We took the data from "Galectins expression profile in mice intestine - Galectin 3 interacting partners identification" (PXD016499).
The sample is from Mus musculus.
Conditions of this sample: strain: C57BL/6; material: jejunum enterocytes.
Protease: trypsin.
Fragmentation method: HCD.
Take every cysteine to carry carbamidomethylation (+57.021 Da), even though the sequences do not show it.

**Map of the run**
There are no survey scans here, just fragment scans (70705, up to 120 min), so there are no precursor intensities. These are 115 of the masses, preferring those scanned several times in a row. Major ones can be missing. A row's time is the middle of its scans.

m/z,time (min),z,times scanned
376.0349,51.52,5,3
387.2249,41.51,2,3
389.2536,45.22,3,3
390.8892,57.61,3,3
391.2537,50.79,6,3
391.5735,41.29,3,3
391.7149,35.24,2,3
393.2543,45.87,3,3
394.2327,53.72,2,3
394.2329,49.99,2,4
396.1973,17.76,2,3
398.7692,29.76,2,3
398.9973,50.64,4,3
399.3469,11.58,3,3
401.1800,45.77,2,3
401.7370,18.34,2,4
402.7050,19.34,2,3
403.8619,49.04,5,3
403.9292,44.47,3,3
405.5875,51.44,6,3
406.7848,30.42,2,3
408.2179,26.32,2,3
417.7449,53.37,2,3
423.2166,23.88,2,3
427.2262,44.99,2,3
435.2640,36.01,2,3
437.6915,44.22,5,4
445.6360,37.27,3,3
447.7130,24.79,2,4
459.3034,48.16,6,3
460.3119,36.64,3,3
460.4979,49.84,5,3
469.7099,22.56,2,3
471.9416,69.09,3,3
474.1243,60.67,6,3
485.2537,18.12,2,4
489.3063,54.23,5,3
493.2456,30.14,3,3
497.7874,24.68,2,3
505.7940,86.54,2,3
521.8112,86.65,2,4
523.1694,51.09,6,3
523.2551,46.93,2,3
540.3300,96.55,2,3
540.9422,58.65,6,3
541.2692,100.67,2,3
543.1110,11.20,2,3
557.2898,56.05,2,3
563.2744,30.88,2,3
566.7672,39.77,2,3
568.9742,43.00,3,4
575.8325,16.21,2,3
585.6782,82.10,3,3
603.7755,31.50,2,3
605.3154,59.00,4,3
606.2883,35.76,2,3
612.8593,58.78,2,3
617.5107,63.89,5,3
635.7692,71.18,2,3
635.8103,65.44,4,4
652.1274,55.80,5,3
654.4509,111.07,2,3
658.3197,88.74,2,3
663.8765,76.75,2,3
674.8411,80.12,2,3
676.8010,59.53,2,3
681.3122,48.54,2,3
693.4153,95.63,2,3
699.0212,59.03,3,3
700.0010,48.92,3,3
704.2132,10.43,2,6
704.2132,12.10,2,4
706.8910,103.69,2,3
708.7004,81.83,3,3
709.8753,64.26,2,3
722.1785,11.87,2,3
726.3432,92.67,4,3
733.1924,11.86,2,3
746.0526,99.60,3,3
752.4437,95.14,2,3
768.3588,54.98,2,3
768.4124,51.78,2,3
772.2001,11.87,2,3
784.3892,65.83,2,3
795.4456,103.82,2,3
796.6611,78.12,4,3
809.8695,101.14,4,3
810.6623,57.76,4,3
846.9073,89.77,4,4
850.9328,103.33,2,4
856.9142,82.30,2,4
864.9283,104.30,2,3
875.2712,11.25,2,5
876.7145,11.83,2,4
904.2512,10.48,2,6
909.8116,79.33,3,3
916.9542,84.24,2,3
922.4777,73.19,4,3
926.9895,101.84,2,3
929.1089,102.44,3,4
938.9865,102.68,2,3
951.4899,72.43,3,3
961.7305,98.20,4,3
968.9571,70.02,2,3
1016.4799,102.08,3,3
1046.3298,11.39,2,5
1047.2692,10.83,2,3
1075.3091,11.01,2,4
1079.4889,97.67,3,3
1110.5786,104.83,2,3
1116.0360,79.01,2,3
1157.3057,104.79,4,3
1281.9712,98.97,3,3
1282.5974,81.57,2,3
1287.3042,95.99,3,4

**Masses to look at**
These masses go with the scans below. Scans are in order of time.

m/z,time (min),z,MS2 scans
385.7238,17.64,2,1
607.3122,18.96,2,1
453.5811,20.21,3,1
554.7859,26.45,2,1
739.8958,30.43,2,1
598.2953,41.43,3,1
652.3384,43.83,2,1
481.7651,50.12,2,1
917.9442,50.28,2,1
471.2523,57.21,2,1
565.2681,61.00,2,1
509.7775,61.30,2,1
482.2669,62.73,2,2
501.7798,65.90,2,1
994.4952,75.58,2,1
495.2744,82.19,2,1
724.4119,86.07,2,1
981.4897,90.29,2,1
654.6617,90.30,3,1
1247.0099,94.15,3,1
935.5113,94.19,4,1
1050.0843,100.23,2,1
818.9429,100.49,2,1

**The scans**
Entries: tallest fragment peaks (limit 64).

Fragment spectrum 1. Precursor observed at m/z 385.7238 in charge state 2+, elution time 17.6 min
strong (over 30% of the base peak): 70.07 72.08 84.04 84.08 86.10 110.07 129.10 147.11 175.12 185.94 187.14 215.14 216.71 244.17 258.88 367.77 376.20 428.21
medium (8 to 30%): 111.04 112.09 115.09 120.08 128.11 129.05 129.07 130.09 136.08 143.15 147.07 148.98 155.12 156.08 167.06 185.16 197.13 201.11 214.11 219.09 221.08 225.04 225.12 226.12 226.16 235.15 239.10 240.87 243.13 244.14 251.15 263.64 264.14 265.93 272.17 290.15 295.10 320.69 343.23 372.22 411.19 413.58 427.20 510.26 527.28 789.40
Peaks accounted for: 147.11 is y1 +K | 244.17 is y2 +P | 343.23 is y3 +V | 155.12 is b1 +(+26.02)-K | 428.21 is b4 +GTD | 527.28 is b5 +V | 264.14 is b5++ | 129.10 is y1-H2O | 130.09 is y1-NH3 | 226.16 is y2-H2O | 411.19 is b4-NH3 | 510.26 is b5-NH3 | 70.07 is imm. P | 72.08 is imm. V | 84.08 is imm. K-NH3
Peptide call: (+26.02)-KGTDVPK
Confidence: probable, 90%

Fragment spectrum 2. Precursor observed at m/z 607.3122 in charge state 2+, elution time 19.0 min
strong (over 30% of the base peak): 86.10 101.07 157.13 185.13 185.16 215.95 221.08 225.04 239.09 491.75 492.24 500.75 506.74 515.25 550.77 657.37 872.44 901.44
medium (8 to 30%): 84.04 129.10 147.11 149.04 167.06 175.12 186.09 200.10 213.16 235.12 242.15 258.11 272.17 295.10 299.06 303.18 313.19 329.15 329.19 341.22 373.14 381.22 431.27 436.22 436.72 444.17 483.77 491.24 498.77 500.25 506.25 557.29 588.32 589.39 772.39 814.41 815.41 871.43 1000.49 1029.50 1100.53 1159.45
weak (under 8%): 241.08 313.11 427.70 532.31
Peaks accounted for: 175.12 is y1 +R | 303.18 is y2 +Q | 431.27 is y3 +K | 657.37 is y5 +PE | 329.19 is y5++ | 772.39 is y6 +D | 901.44 is y7 +E | 1029.50 is y8 +Q | 515.25 is y8++ | 1100.53 is y9 +A | 550.77 is y9++ | 185.13 is b2 +IA | 313.19 is b3 +Q | 506.25 is y8-H2O++ | 506.74 is y8-NH3++ | 157.13 is a2 | 329.15 is internal AQE | 373.14 is internal QED | 444.17 is internal AQED | 84.04 is imm. E-H2O | 86.10 is imm. L/I | 101.07 is imm. Q
Peptide call: IAQEDPEKQR
Confidence: confident, 99%

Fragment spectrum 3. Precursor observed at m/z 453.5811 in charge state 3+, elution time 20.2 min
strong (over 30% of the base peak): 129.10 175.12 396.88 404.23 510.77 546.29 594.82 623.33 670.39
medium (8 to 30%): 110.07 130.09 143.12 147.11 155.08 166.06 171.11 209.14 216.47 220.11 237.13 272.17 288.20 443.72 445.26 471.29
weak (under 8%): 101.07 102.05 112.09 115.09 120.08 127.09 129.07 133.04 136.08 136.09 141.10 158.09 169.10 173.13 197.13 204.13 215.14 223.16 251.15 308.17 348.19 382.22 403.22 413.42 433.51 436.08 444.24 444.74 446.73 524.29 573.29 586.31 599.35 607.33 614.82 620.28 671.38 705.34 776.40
Peaks accounted for: 175.12 is y1 +R | 272.17 is y2 +P | 607.33 is y5 +PTH | 382.22 is y6++ +R | 510.77 is y8++ +QE | 546.29 is y9++ +A | 594.82 is y10++ +P | 396.88 is y10+++ | 623.33 is y11++ +G | 171.11 is b2 +LG | 158.09 is y1-NH3 | 614.82 is y11-NH3++ | 143.12 is a2 | 127.09 is internal GP-CO | 141.10 is internal PA-CO | 155.08 is internal GP | 169.10 is internal PA | 101.07 is imm. Q | 102.05 is imm. E | 110.07 is imm. H | 112.09 is imm. R-NH3
Peptide call: LGPAQERPTHPR
Confidence: confident, 99%
Probable co-eluting peptide: VHAQGPGLK, 2+, precursor 453.76. Ions: 147.11 is y1 | 237.13 is b2 | 308.17 is b3 | 471.29 is y5 | 599.35 is y6 | 670.39 is y7

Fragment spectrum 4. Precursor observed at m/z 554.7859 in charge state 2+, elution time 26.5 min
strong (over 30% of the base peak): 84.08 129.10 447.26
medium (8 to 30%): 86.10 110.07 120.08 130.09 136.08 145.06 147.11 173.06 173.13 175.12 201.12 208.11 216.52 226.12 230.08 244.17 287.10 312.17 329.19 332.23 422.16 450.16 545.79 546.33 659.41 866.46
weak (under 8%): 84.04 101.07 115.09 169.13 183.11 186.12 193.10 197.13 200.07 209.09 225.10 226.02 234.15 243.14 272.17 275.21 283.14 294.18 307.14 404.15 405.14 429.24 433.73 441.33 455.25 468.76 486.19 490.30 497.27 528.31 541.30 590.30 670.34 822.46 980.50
Peaks accounted for: 147.11 is y1 +K | 275.21 is y2 +K | 332.23 is y3 +G | 447.26 is y4 +N(+0.98) | 546.33 is y5 +V | 659.41 is y6 +I | 822.46 is y7 +Y | 468.76 is y9++ +GG | 497.27 is y10++ +G | 173.06 is b2 +DG | 230.08 is b3 +G | 287.10 is b4 +G | 450.16 is b5 +Y | 129.10 is y1-H2O | 130.09 is y1-NH3 | 429.24 is y4-H2O | 145.06 is a2 | 422.16 is a5 | 545.79 is prec-H2O++ | 84.08 is imm. K-NH3 | 86.10 is imm. L/I | 136.08 is imm. Y
Peptide call: DGGGYIVN(+0.98)GKK
Confidence: confident, 99%

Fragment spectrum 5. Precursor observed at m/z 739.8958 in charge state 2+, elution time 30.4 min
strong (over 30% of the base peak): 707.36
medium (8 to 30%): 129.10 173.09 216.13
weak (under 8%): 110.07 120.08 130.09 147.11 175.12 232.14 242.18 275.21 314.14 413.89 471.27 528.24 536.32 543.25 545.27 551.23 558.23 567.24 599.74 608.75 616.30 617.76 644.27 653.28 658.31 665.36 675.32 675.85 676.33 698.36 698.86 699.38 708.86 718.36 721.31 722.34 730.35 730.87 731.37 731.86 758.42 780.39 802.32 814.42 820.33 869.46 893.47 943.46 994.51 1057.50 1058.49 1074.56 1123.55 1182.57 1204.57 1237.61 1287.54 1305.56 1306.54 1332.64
Peaks accounted for: 147.11 is y1 +K | 275.21 is y2 +K | 536.32 is y4 +NF | 665.36 is y5 +E | 780.39 is y6 +D | 893.47 is y7 +L | 994.51 is y8 +T | 1123.55 is y9 +E | 1237.61 is y10 +N | 675.85 is y11++ +L | 242.18 is b2 +KL | 814.42 is b7 | 943.46 is b8 +E | 1057.50 is b9 +N | 1204.57 is b10 +F | 129.10 is y1-H2O | 130.09 is y1-NH3 | 731.37 is prec-NH3++ | 120.08 is imm. F
Peptide call: KLNETLDENFKK
Confidence: confident, 99%

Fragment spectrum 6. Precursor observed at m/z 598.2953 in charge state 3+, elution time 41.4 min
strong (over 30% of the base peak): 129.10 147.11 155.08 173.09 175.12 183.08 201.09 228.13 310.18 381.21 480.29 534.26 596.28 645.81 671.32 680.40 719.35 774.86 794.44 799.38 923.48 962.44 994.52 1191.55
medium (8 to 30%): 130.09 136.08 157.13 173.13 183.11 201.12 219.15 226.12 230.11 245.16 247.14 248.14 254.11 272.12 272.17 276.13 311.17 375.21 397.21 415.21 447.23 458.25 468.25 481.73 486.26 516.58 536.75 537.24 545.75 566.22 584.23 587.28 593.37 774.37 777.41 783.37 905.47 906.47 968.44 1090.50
Peaks accounted for: 175.12 is y1 +R | 447.23 is y4 +SGQ | 534.26 is y5 +S | 671.32 is y6 +H | 799.38 is y7 +Q | 962.44 is y8 +Y | 481.73 is y8++ | 1090.50 is y9 +Q | 545.75 is y9++ | 1191.55 is y10 +T | 596.28 is y10++ | 645.81 is y11++ +V | 719.35 is y12++ +F | 783.37 is y13++ +Q | 228.13 is b3 +GAV | 536.75 is y9-H2O++ | 537.24 is y9-NH3++ | 587.28 is y10-H2O++ | 774.37 is y13-H2O++ | 774.86 is y13-NH3++ | 136.08 is imm. Y
Peptide call: GAVQFVTQYQHSSGQR
Confidence: confident, 99%
Probable co-eluting peptide: EAAENSLVAYK, 2+, precursor 597.80. Ions: 147.11 is y1 | 201.09 is b2 | 272.12 is b3 | 310.18 is y2 | 381.21 is y3 | 593.37 is y5 | 680.40 is y6 | 794.44 is y7 | 923.48 is y8 | 994.52 is y9

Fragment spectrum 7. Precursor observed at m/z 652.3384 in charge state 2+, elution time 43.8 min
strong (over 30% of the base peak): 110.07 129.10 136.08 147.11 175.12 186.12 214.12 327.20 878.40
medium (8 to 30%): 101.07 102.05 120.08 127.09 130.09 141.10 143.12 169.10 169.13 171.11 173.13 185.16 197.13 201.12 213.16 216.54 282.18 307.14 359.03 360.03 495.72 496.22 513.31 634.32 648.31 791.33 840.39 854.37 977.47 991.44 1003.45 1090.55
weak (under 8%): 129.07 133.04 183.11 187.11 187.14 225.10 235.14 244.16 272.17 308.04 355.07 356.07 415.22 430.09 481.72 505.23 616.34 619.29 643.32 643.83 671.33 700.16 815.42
Peaks accounted for: 147.11 is y1 +K | 307.14 is y2 +C | 648.31 is y5 +NNL | 878.40 is y7 +TE | 977.47 is y8 +V | 1090.55 is y9 +L | 214.12 is b2 +NV | 327.20 is b3 +L | 129.10 is y1-H2O | 130.09 is y1-NH3 | 186.12 is a2 | 643.83 is prec-NH3++ | 102.05 is imm. E | 133.04 is imm. C(cam)
Peptide call: NVLVTENNLCK
Confidence: confident, 99%

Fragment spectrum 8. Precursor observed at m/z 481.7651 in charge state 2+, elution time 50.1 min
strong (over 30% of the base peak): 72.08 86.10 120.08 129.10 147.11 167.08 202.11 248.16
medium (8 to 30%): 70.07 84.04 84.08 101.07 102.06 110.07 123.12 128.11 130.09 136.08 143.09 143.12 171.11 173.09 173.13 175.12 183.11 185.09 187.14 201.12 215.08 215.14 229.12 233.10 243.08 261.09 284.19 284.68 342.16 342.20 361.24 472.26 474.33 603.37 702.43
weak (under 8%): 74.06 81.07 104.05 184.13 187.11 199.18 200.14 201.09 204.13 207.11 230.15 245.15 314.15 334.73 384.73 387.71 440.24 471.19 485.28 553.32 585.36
Peaks accounted for: 147.11 is y1 +K | 248.16 is y2 +T | 361.24 is y3 +I | 474.33 is y4 +I | 603.37 is y5 +E | 702.43 is y6 +V | 261.09 is b2 +EM | 129.10 is y1-H2O | 130.09 is y1-NH3 | 230.15 is y2-H2O | 585.36 is y5-H2O | 243.08 is b2-H2O | 471.19 is b4-H2O | 102.06 is a1 | 233.10 is a2 | 72.08 is imm. V | 74.06 is imm. T | 84.04 is imm. E-H2O | 84.08 is imm. K-NH3 | 86.10 is imm. L/I | 104.05 is imm. M
Peptide call: EMVEIITK
Confidence: confident, 99%

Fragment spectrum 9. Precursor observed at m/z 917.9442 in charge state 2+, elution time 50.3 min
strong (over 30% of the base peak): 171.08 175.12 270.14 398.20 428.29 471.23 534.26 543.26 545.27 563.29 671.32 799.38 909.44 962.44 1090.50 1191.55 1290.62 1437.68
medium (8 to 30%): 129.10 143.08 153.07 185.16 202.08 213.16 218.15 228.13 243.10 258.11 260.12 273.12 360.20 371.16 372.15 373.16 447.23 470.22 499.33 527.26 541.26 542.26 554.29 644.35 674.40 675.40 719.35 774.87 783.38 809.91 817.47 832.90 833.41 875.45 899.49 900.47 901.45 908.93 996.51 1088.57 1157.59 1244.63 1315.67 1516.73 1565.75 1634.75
Compared with scan 6, this peptide measures about 42.01 Da heavier. The peaks in common include scan 6's y5, y6, y7, y8, y9, y10, y12++ and y13++. Shifted by that mass: that scan's b3 to 270.14.
Peaks accounted for: 175.12 is y1 +R | 360.20 is y3 +GQ | 447.23 is y4 +S | 534.26 is y5 +S | 671.32 is y6 +H | 799.38 is y7 +Q | 962.44 is y8 +Y | 1090.50 is y9 +Q | 1191.55 is y10 +T | 1290.62 is y11 +V | 1437.68 is y12 +F | 719.35 is y12++ | 1565.75 is y13 +Q | 783.38 is y13++ | 832.90 is y14++ +V | 171.08 is b2 +(+42.01)-GA | 270.14 is b3 +V | 398.20 is b4 +Q | 545.27 is b5 +F | 644.35 is b6 +V | 774.87 is y13-NH3++ | 153.07 is b2-H2O | 527.26 is b5-H2O | 143.08 is a2 | 908.93 is prec-H2O++ | 909.44 is prec-NH3++ | 228.13 is internal VQ | 273.12 is internal SGQ | 833.41 is y14++ 13C
Peptide call: (+42.01)-GAVQFVTQYQHSSGQR
Confidence: probable, 85%
Other possibilities: other [unlikely, 15%]

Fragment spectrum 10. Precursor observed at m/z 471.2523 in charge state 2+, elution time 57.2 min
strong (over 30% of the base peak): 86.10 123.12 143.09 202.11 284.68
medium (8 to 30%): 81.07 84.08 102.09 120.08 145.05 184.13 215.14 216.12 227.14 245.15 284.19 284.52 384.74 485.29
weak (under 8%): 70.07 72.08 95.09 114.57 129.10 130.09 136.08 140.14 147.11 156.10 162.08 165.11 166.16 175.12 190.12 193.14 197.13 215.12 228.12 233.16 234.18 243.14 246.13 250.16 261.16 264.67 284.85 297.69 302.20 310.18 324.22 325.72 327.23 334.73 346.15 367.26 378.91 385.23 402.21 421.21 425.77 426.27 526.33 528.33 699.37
Peaks accounted for: 147.11 is y1 +K | 310.18 is y2 +Y | 699.37 is y5 +FIE | 243.14 is b2 +LE | 129.10 is y1-H2O | 130.09 is y1-NH3 | 421.21 is y3-H2O | 215.14 is a2 | 84.08 is imm. K-NH3 | 86.10 is imm. L/I | 120.08 is imm. F | 136.08 is imm. Y
Peptide call: LEFIEYK
Confidence: probable, 90%

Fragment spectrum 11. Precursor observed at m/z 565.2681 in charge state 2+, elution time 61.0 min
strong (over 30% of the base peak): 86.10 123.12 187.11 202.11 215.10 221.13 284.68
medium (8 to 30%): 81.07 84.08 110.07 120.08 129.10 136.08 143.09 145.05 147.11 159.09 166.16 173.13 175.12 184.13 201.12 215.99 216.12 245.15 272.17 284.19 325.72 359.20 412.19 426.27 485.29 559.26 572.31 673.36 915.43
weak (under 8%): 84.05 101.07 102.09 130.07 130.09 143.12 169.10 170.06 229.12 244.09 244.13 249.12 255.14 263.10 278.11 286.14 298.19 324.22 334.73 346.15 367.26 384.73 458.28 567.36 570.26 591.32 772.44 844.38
Peaks accounted for: 412.19 is y3 +HQQ | 559.26 is y4 +F | 844.38 is y7 +GDI | 915.43 is y8 +A | 215.10 is b2 +DV | 286.14 is b3 +A | 187.11 is a2 | 244.09 is internal AGD | 84.05 is imm. Q-NH3 | 86.10 is imm. L/I | 101.07 is imm. Q | 110.07 is imm. H | 120.08 is imm. F
Peptide call: DVAGDIFHQQ
Confidence: unlikely, 25%
Other possibilities: other [likely, 75%]

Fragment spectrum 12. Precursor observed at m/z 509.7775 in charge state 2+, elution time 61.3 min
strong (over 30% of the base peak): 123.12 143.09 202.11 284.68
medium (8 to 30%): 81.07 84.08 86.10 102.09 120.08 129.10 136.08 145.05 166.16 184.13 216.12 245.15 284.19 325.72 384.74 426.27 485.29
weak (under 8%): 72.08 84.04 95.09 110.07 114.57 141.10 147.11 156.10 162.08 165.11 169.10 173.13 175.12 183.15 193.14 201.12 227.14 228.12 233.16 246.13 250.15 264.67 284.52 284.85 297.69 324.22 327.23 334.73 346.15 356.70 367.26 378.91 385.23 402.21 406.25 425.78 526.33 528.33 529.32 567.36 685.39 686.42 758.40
Peaks accounted for: -
Peptide call: none found

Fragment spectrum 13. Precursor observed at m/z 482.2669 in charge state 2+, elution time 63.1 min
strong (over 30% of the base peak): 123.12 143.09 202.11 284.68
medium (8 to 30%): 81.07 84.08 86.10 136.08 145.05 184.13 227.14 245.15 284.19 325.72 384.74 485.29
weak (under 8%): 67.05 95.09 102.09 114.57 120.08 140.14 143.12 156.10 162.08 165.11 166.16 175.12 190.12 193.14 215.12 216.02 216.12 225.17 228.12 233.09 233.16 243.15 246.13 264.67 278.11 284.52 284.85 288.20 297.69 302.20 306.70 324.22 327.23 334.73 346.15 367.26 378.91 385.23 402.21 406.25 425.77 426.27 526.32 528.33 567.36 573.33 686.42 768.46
Peaks accounted for: 175.12 is y1 +R | 288.20 is y2 +L | 573.33 is y5 +GLD | 686.42 is y6 +L | 278.11 is b2 +YN | 86.10 is imm. L/I | 136.08 is imm. Y
Peptide call: YNLGLDLR
Confidence: probable, 90%

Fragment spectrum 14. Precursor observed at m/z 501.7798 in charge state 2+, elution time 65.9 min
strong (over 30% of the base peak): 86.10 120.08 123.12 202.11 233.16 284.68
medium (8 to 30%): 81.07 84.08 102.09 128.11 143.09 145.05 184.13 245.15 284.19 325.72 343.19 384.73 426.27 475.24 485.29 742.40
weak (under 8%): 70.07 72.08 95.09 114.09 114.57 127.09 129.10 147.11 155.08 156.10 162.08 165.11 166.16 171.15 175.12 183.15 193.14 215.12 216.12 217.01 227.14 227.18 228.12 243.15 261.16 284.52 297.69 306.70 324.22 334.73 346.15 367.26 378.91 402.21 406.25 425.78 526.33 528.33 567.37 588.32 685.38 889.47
Peaks accounted for: 175.12 is y1 +R | 475.24 is y3 +WN | 588.32 is y4 +I | 685.38 is y5 +P | 343.19 is y5++ | 742.40 is y6 +G | 889.47 is y7 +F | 261.16 is b2 +IF | 243.15 is b2-H2O | 233.16 is a2 | 70.07 is imm. P | 86.10 is imm. L/I | 120.08 is imm. F
Peptide call: IFGPIWNR
Confidence: confident, 99%

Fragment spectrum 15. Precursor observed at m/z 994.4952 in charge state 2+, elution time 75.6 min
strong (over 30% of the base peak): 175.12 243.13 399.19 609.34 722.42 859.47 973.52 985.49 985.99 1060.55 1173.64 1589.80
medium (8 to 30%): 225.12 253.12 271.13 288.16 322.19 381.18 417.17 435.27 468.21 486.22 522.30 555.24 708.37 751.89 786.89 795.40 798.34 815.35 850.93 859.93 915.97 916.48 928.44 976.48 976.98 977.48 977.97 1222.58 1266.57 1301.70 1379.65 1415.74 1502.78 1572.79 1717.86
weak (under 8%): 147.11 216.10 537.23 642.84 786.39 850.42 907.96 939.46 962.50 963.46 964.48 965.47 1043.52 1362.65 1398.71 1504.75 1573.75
Peaks accounted for: 175.12 is y1 +R | 322.19 is y2 +F | 435.27 is y3 +L | 522.30 is y4 +S | 609.34 is y5 +S | 722.42 is y6 +I | 859.47 is y7 +H | 973.52 is y8 +N | 1060.55 is y9 +S | 1173.64 is y10 +L | 1301.70 is y11 +Q | 1415.74 is y12 +N | 708.37 is y12++ | 1502.78 is y13 +S | 751.89 is y13++ | 1589.80 is y14 +S | 795.40 is y14++ | 1717.86 is y15 +Q | 915.97 is y16++ +L | 271.13 is b2 +(+42.01)-DL | 399.19 is b3 +Q | 486.22 is b4 +S | 815.35 is b7 +SNQ | 928.44 is b8 +L | 1266.57 is b11 +SNH | 1379.65 is b12 +I | 1043.52 is y9-NH3 | 642.84 is y11-NH3++ | 1398.71 is y12-NH3 | 1572.79 is y14-NH3 | 786.89 is y14-NH3++ | 850.42 is y15-H2O++ | 850.93 is y15-NH3++ | 253.12 is b2-H2O | 381.18 is b3-H2O | 468.21 is b4-H2O | 555.24 is b5-H2O | 243.13 is a2 | 985.49 is prec-H2O++ | 985.99 is prec-NH3++ | 216.10 is internal QS | 288.16 is internal ISS | 417.17 is internal QSSN | 916.48 is y16++ 13C
Peptide call: (+42.01)-DLQSSNQLSNHISSLFR
Confidence: probable, 85%
Other possibilities: other [unlikely, 15%]

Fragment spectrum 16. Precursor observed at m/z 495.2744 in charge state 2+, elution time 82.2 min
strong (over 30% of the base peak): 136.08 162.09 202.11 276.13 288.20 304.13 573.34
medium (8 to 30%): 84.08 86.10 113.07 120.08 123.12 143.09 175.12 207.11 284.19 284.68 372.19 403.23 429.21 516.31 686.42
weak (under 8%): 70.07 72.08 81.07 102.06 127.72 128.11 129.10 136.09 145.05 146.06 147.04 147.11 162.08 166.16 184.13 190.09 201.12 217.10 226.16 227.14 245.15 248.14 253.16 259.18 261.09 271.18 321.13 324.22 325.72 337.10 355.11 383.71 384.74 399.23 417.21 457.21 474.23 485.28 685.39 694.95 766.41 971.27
Relative to scan 13, this peptide measures about 26.01 Da heavier. Recurring here: that scan's y1, y2, y5 and y6. Shifted by that mass: that scan's b2 to 304.13.
Peaks accounted for: 175.12 is y1 +R | 288.20 is y2 +L | 403.23 is y3 +D | 516.31 is y4 +L | 573.34 is y5 +G | 686.42 is y6 +L | 190.09 is b1 +(+26.02)-Y | 304.13 is b2 +N | 417.21 is b3 +L | 474.23 is b4 +G | 271.18 is y2-NH3 | 457.21 is b4-NH3 | 162.09 is a1 | 276.13 is a2 | 86.10 is imm. L/I | 136.08 is imm. Y
Peptide call: (+26.02)-YNLGLDLR
Confidence: probable, 90%

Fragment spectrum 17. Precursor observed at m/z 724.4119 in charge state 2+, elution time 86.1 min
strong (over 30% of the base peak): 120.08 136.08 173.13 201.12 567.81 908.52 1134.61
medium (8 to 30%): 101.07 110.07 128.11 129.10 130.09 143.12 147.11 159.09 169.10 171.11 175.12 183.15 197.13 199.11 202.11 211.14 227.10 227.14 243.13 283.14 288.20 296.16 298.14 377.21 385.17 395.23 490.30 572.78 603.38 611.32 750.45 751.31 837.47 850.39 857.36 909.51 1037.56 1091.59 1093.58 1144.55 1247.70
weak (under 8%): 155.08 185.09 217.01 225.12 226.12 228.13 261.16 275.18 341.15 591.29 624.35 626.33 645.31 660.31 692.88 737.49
Peaks accounted for: 175.12 is y1 +R | 377.21 is y3 +TT | 490.30 is y4 +L | 603.38 is y5 +L | 750.45 is y6 +F | 837.47 is y7 +S | 908.52 is y8 +A | 1037.56 is y9 +E | 1134.61 is y10 +P | 567.81 is y10++ | 1247.70 is y11 +L | 624.35 is y11++ | 201.12 is b2 +SI | 173.13 is a2 | 183.15 is internal LP-CO | 199.11 is internal PE-CO | 211.14 is internal LP | 227.10 is internal PE | 261.16 is internal FL | 298.14 is internal PEA | 385.17 is internal PEAS | 120.08 is imm. F
Peptide call: SILPEASFLLTTR
Confidence: confident, 99%

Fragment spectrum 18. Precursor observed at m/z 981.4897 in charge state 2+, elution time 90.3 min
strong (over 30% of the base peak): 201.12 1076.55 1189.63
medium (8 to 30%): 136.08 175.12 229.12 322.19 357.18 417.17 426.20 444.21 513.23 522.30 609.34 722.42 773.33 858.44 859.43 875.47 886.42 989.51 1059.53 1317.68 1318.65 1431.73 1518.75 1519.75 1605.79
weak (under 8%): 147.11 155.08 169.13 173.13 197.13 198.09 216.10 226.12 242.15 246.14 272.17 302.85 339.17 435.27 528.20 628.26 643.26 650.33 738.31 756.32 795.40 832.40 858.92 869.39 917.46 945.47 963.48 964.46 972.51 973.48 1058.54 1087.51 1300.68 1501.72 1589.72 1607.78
Relative to scan 15, this peptide measures about 26.01 Da lighter. The peaks in common include that scan's y1, y2, y3, y4, y5 and y6.
Peaks accounted for: 175.12 is y1 +R | 322.19 is y2 +F | 435.27 is y3 +L | 522.30 is y4 +S | 609.34 is y5 +S | 722.42 is y6 +I | 875.47 is y7 +H(+15.99) | 989.51 is y8 +N | 1076.55 is y9 +S | 1189.63 is y10 +L | 1317.68 is y11 +Q | 1431.73 is y12 +N | 1518.75 is y13 +S | 1605.79 is y14 +S | 229.12 is b2 +DL | 357.18 is b3 +Q | 444.21 is b4 +S | 773.33 is b7 +SNQ | 886.42 is b8 +L | 1087.51 is b10 +SN | 858.44 is y7-NH3 | 1058.54 is y9-H2O | 1059.53 is y9-NH3 | 1501.72 is y13-NH3 | 858.92 is y15-NH3++ | 339.17 is b3-H2O | 426.20 is b4-H2O | 513.23 is b5-H2O | 628.26 is b6-NH3 | 756.32 is b7-NH3 | 869.39 is b8-NH3 | 201.12 is a2 | 198.09 is internal QS-H2O | 216.10 is internal QS | 242.15 is internal LQ | 417.17 is internal QSSN | 1519.75 is y13 13C
Peptide call: DLQSSNQLSNH(+15.99)ISSLFR
Confidence: probable, 90%

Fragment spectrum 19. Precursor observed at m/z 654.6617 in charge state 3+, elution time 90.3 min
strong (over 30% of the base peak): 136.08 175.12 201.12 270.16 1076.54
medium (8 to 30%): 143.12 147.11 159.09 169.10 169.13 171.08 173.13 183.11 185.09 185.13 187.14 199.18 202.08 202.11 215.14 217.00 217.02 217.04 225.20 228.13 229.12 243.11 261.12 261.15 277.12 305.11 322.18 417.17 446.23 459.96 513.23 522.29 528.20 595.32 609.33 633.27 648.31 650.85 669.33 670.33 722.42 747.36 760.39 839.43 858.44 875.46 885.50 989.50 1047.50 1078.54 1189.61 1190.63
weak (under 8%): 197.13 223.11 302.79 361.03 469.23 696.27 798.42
Same neutral mass as scan 18, at another charge and at about the same time. Recurring here: that scan's y2, y4, y5, y6, y7, y8, y9 and y10.
Peaks accounted for: 175.12 is y1 +R | 322.18 is y2 +F | 522.29 is y4 +SL | 609.33 is y5 +S | 722.42 is y6 +I | 875.46 is y7 +H(+15.99) | 989.50 is y8 +N | 1076.54 is y9 +S | 1189.61 is y10 +L | 595.32 is y10++ | 229.12 is b2 +DL | 858.44 is y7-NH3 | 650.85 is y11-NH3++ | 513.23 is b5-H2O | 201.12 is a2 | 417.17 is internal QSSN
Peptide call: DLQSSNQLSNH(+15.99)ISSLFR
Confidence: probable, 90%

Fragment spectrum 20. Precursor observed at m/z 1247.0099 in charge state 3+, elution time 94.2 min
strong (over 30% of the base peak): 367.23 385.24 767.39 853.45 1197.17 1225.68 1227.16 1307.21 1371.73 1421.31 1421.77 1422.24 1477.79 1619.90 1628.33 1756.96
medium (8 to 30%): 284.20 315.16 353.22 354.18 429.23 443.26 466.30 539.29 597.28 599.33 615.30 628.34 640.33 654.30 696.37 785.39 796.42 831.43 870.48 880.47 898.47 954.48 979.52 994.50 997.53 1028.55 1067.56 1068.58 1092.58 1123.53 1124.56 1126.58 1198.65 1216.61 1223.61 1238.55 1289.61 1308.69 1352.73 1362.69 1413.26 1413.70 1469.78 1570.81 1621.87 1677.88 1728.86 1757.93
Peaks accounted for: 315.16 is y3 +PQA | 443.26 is y4 +K | 628.34 is y6 +GQ | 796.42 is y8 +PA | 853.45 is y9 +G | 954.48 is y10 +T | 1067.56 is y11 +L | 1352.73 is y14 +ATL | 1619.90 is y17 +PGL | 1756.96 is y18 +H | 1197.17 is y24++ | 1225.68 is y25++ +G | 1307.21 is y26++ +Y | 1371.73 is y27++ +E | 1477.79 is y29++ +LV | 1570.81 is y31++ +GE | 1628.33 is y32++ +D | 1677.88 is y33++ +V | 284.20 is b3 +GLL | 385.24 is b4 +T | 599.33 is b6 +VD | 785.39 is b8 +GE | 898.47 is b9 +L | 997.53 is b10 +V | 1126.58 is b11 +E | 870.48 is y18-NH3++ | 1362.69 is y27-H2O++ | 367.23 is b4-H2O | 466.30 is b5-H2O | 767.39 is b8-H2O | 880.47 is b9-H2O | 979.52 is b10-H2O | 354.18 is internal PAGQ | 429.23 is internal LTVD
Peptide call: GLLTVDGELVEYGPIQAQVHPGLATLLTGPAGQKPQA
Confidence: confident, 99%

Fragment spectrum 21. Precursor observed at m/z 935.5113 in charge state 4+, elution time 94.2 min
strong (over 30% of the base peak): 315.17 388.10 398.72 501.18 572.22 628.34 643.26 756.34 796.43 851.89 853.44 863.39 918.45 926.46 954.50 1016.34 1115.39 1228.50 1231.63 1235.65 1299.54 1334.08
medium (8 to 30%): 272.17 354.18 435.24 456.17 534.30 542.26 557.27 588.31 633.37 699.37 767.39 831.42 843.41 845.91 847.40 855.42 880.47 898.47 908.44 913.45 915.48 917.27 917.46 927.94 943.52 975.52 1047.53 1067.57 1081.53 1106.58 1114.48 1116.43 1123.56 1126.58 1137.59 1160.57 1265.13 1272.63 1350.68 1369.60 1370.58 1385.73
The same neutral mass as scan 20, in a different charge state and at about the same time. Shared peaks include that scan's b9, b11, y3, y6, y8, y9, y10 and y11.
Peaks accounted for: 315.17 is y3 +PQA | 628.34 is y6 +GQK | 699.37 is y7 +A | 796.43 is y8 +P | 398.72 is y8++ | 853.44 is y9 +G | 954.50 is y10 +T | 1067.57 is y11 +L | 534.30 is y11++ | 898.47 is b9 | 1126.58 is b11 +VE | 1137.59 is b22++ | 767.39 is b8-H2O | 880.47 is b9-H2O | 354.18 is internal PAGQ
Peptide call: GLLTVDGELVEYGPIQAQVHPGLATLLTGPAGQKPQA
Confidence: probable, 90%

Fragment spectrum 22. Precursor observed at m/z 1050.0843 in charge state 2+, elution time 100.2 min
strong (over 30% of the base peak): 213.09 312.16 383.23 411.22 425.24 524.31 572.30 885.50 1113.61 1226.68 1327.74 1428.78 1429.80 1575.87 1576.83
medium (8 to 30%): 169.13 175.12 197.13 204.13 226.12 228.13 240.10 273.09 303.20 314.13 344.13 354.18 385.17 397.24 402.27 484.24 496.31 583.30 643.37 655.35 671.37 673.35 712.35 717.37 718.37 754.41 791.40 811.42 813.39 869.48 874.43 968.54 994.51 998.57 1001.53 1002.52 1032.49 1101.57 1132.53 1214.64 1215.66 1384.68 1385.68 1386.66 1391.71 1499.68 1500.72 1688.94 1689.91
Peaks accounted for: 204.13 is y2 +GK | 303.20 is y3 +V | 402.27 is y4 +V | 885.50 is y9 | 998.57 is y10 +L | 1113.61 is y11 +D | 1226.68 is y12 +I | 1327.74 is y13 +T | 1428.78 is y14 +T | 1575.87 is y15 +F | 1688.94 is y16 +L | 197.13 is b2 +VP | 312.16 is b3 +D | 411.22 is b4 +V | 524.31 is b5 +L | 671.37 is b6 +F | 1101.57 is b10 | 754.41 is b7-H2O | 968.54 is b9-H2O | 169.13 is a2 | 383.23 is a4 | 496.31 is a5 | 643.37 is a6 | 213.09 is internal PD | 314.13 is internal PTD | 425.24 is internal PDVL | 484.24 is internal PTDAV | 572.30 is internal PDVLF | 583.30 is internal PTDAVV | 673.35 is internal PDVLFT
Peptide call: VPDVLFTTIDLPTDAVVVGK
Confidence: confident, 99%

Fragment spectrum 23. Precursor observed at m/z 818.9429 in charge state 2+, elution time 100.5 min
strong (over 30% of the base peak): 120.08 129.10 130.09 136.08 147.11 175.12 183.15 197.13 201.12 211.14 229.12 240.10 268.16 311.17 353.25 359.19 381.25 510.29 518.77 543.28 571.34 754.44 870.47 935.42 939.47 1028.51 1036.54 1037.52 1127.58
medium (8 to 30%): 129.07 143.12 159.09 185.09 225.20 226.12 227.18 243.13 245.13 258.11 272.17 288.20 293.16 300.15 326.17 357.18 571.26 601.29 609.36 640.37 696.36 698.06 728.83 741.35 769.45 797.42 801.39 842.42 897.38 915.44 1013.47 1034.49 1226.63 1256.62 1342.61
Peaks accounted for: 147.11 is y1 +K | 571.34 is y5 | 801.39 is y7 +DD | 915.44 is y8 +N | 1028.51 is y9 +L | 1127.58 is y10 +V | 1256.62 is y11 +E | 211.14 is b2 +(+26.02)-LA | 268.16 is b3 +G | 381.25 is b4 +L | 510.29 is b5 +E | 609.36 is b6 +V | 129.10 is y1-H2O | 130.09 is y1-NH3 | 183.15 is a2 | 353.25 is a4 | 300.15 is internal GLE | 326.17 is internal PDL
Peptide call: (+26.02)-LAGLEVLNDDPDLVK
Confidence: probable, 90%

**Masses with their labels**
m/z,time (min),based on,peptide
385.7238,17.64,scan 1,(+26.02)-KGTDVPK
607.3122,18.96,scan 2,IAQEDPEKQR
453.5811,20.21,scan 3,LGPAQERPTHPR
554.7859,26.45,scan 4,DGGGYIVN(+0.98)GKK
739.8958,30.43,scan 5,KLNETLDENFKK
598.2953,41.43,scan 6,GAVQFVTQYQHSSGQR
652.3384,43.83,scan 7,NVLVTENNLCK
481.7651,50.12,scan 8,EMVEIITK
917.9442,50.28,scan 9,(+42.01)-GAVQFVTQYQHSSGQR
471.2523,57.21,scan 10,LEFIEYK
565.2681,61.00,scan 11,DVAGDIFHQQ (only a guess)
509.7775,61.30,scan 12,no label
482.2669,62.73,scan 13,YNLGLDLR
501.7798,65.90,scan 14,IFGPIWNR
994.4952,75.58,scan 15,(+42.01)-DLQSSNQLSNHISSLFR
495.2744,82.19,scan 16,(+26.02)-YNLGLDLR
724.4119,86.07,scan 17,SILPEASFLLTTR
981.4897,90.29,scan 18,DLQSSNQLSNH(+15.99)ISSLFR
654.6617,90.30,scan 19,DLQSSNQLSNH(+15.99)ISSLFR
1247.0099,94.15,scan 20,GLLTVDGELVEYGPIQAQVHPGLATLLTGPAGQKPQA
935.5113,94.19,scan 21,GLLTVDGELVEYGPIQAQVHPGLATLLTGPAGQKPQA
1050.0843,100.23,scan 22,VPDVLFTTIDLPTDAVVVGK
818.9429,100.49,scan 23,(+26.02)-LAGLEVLNDDPDLVK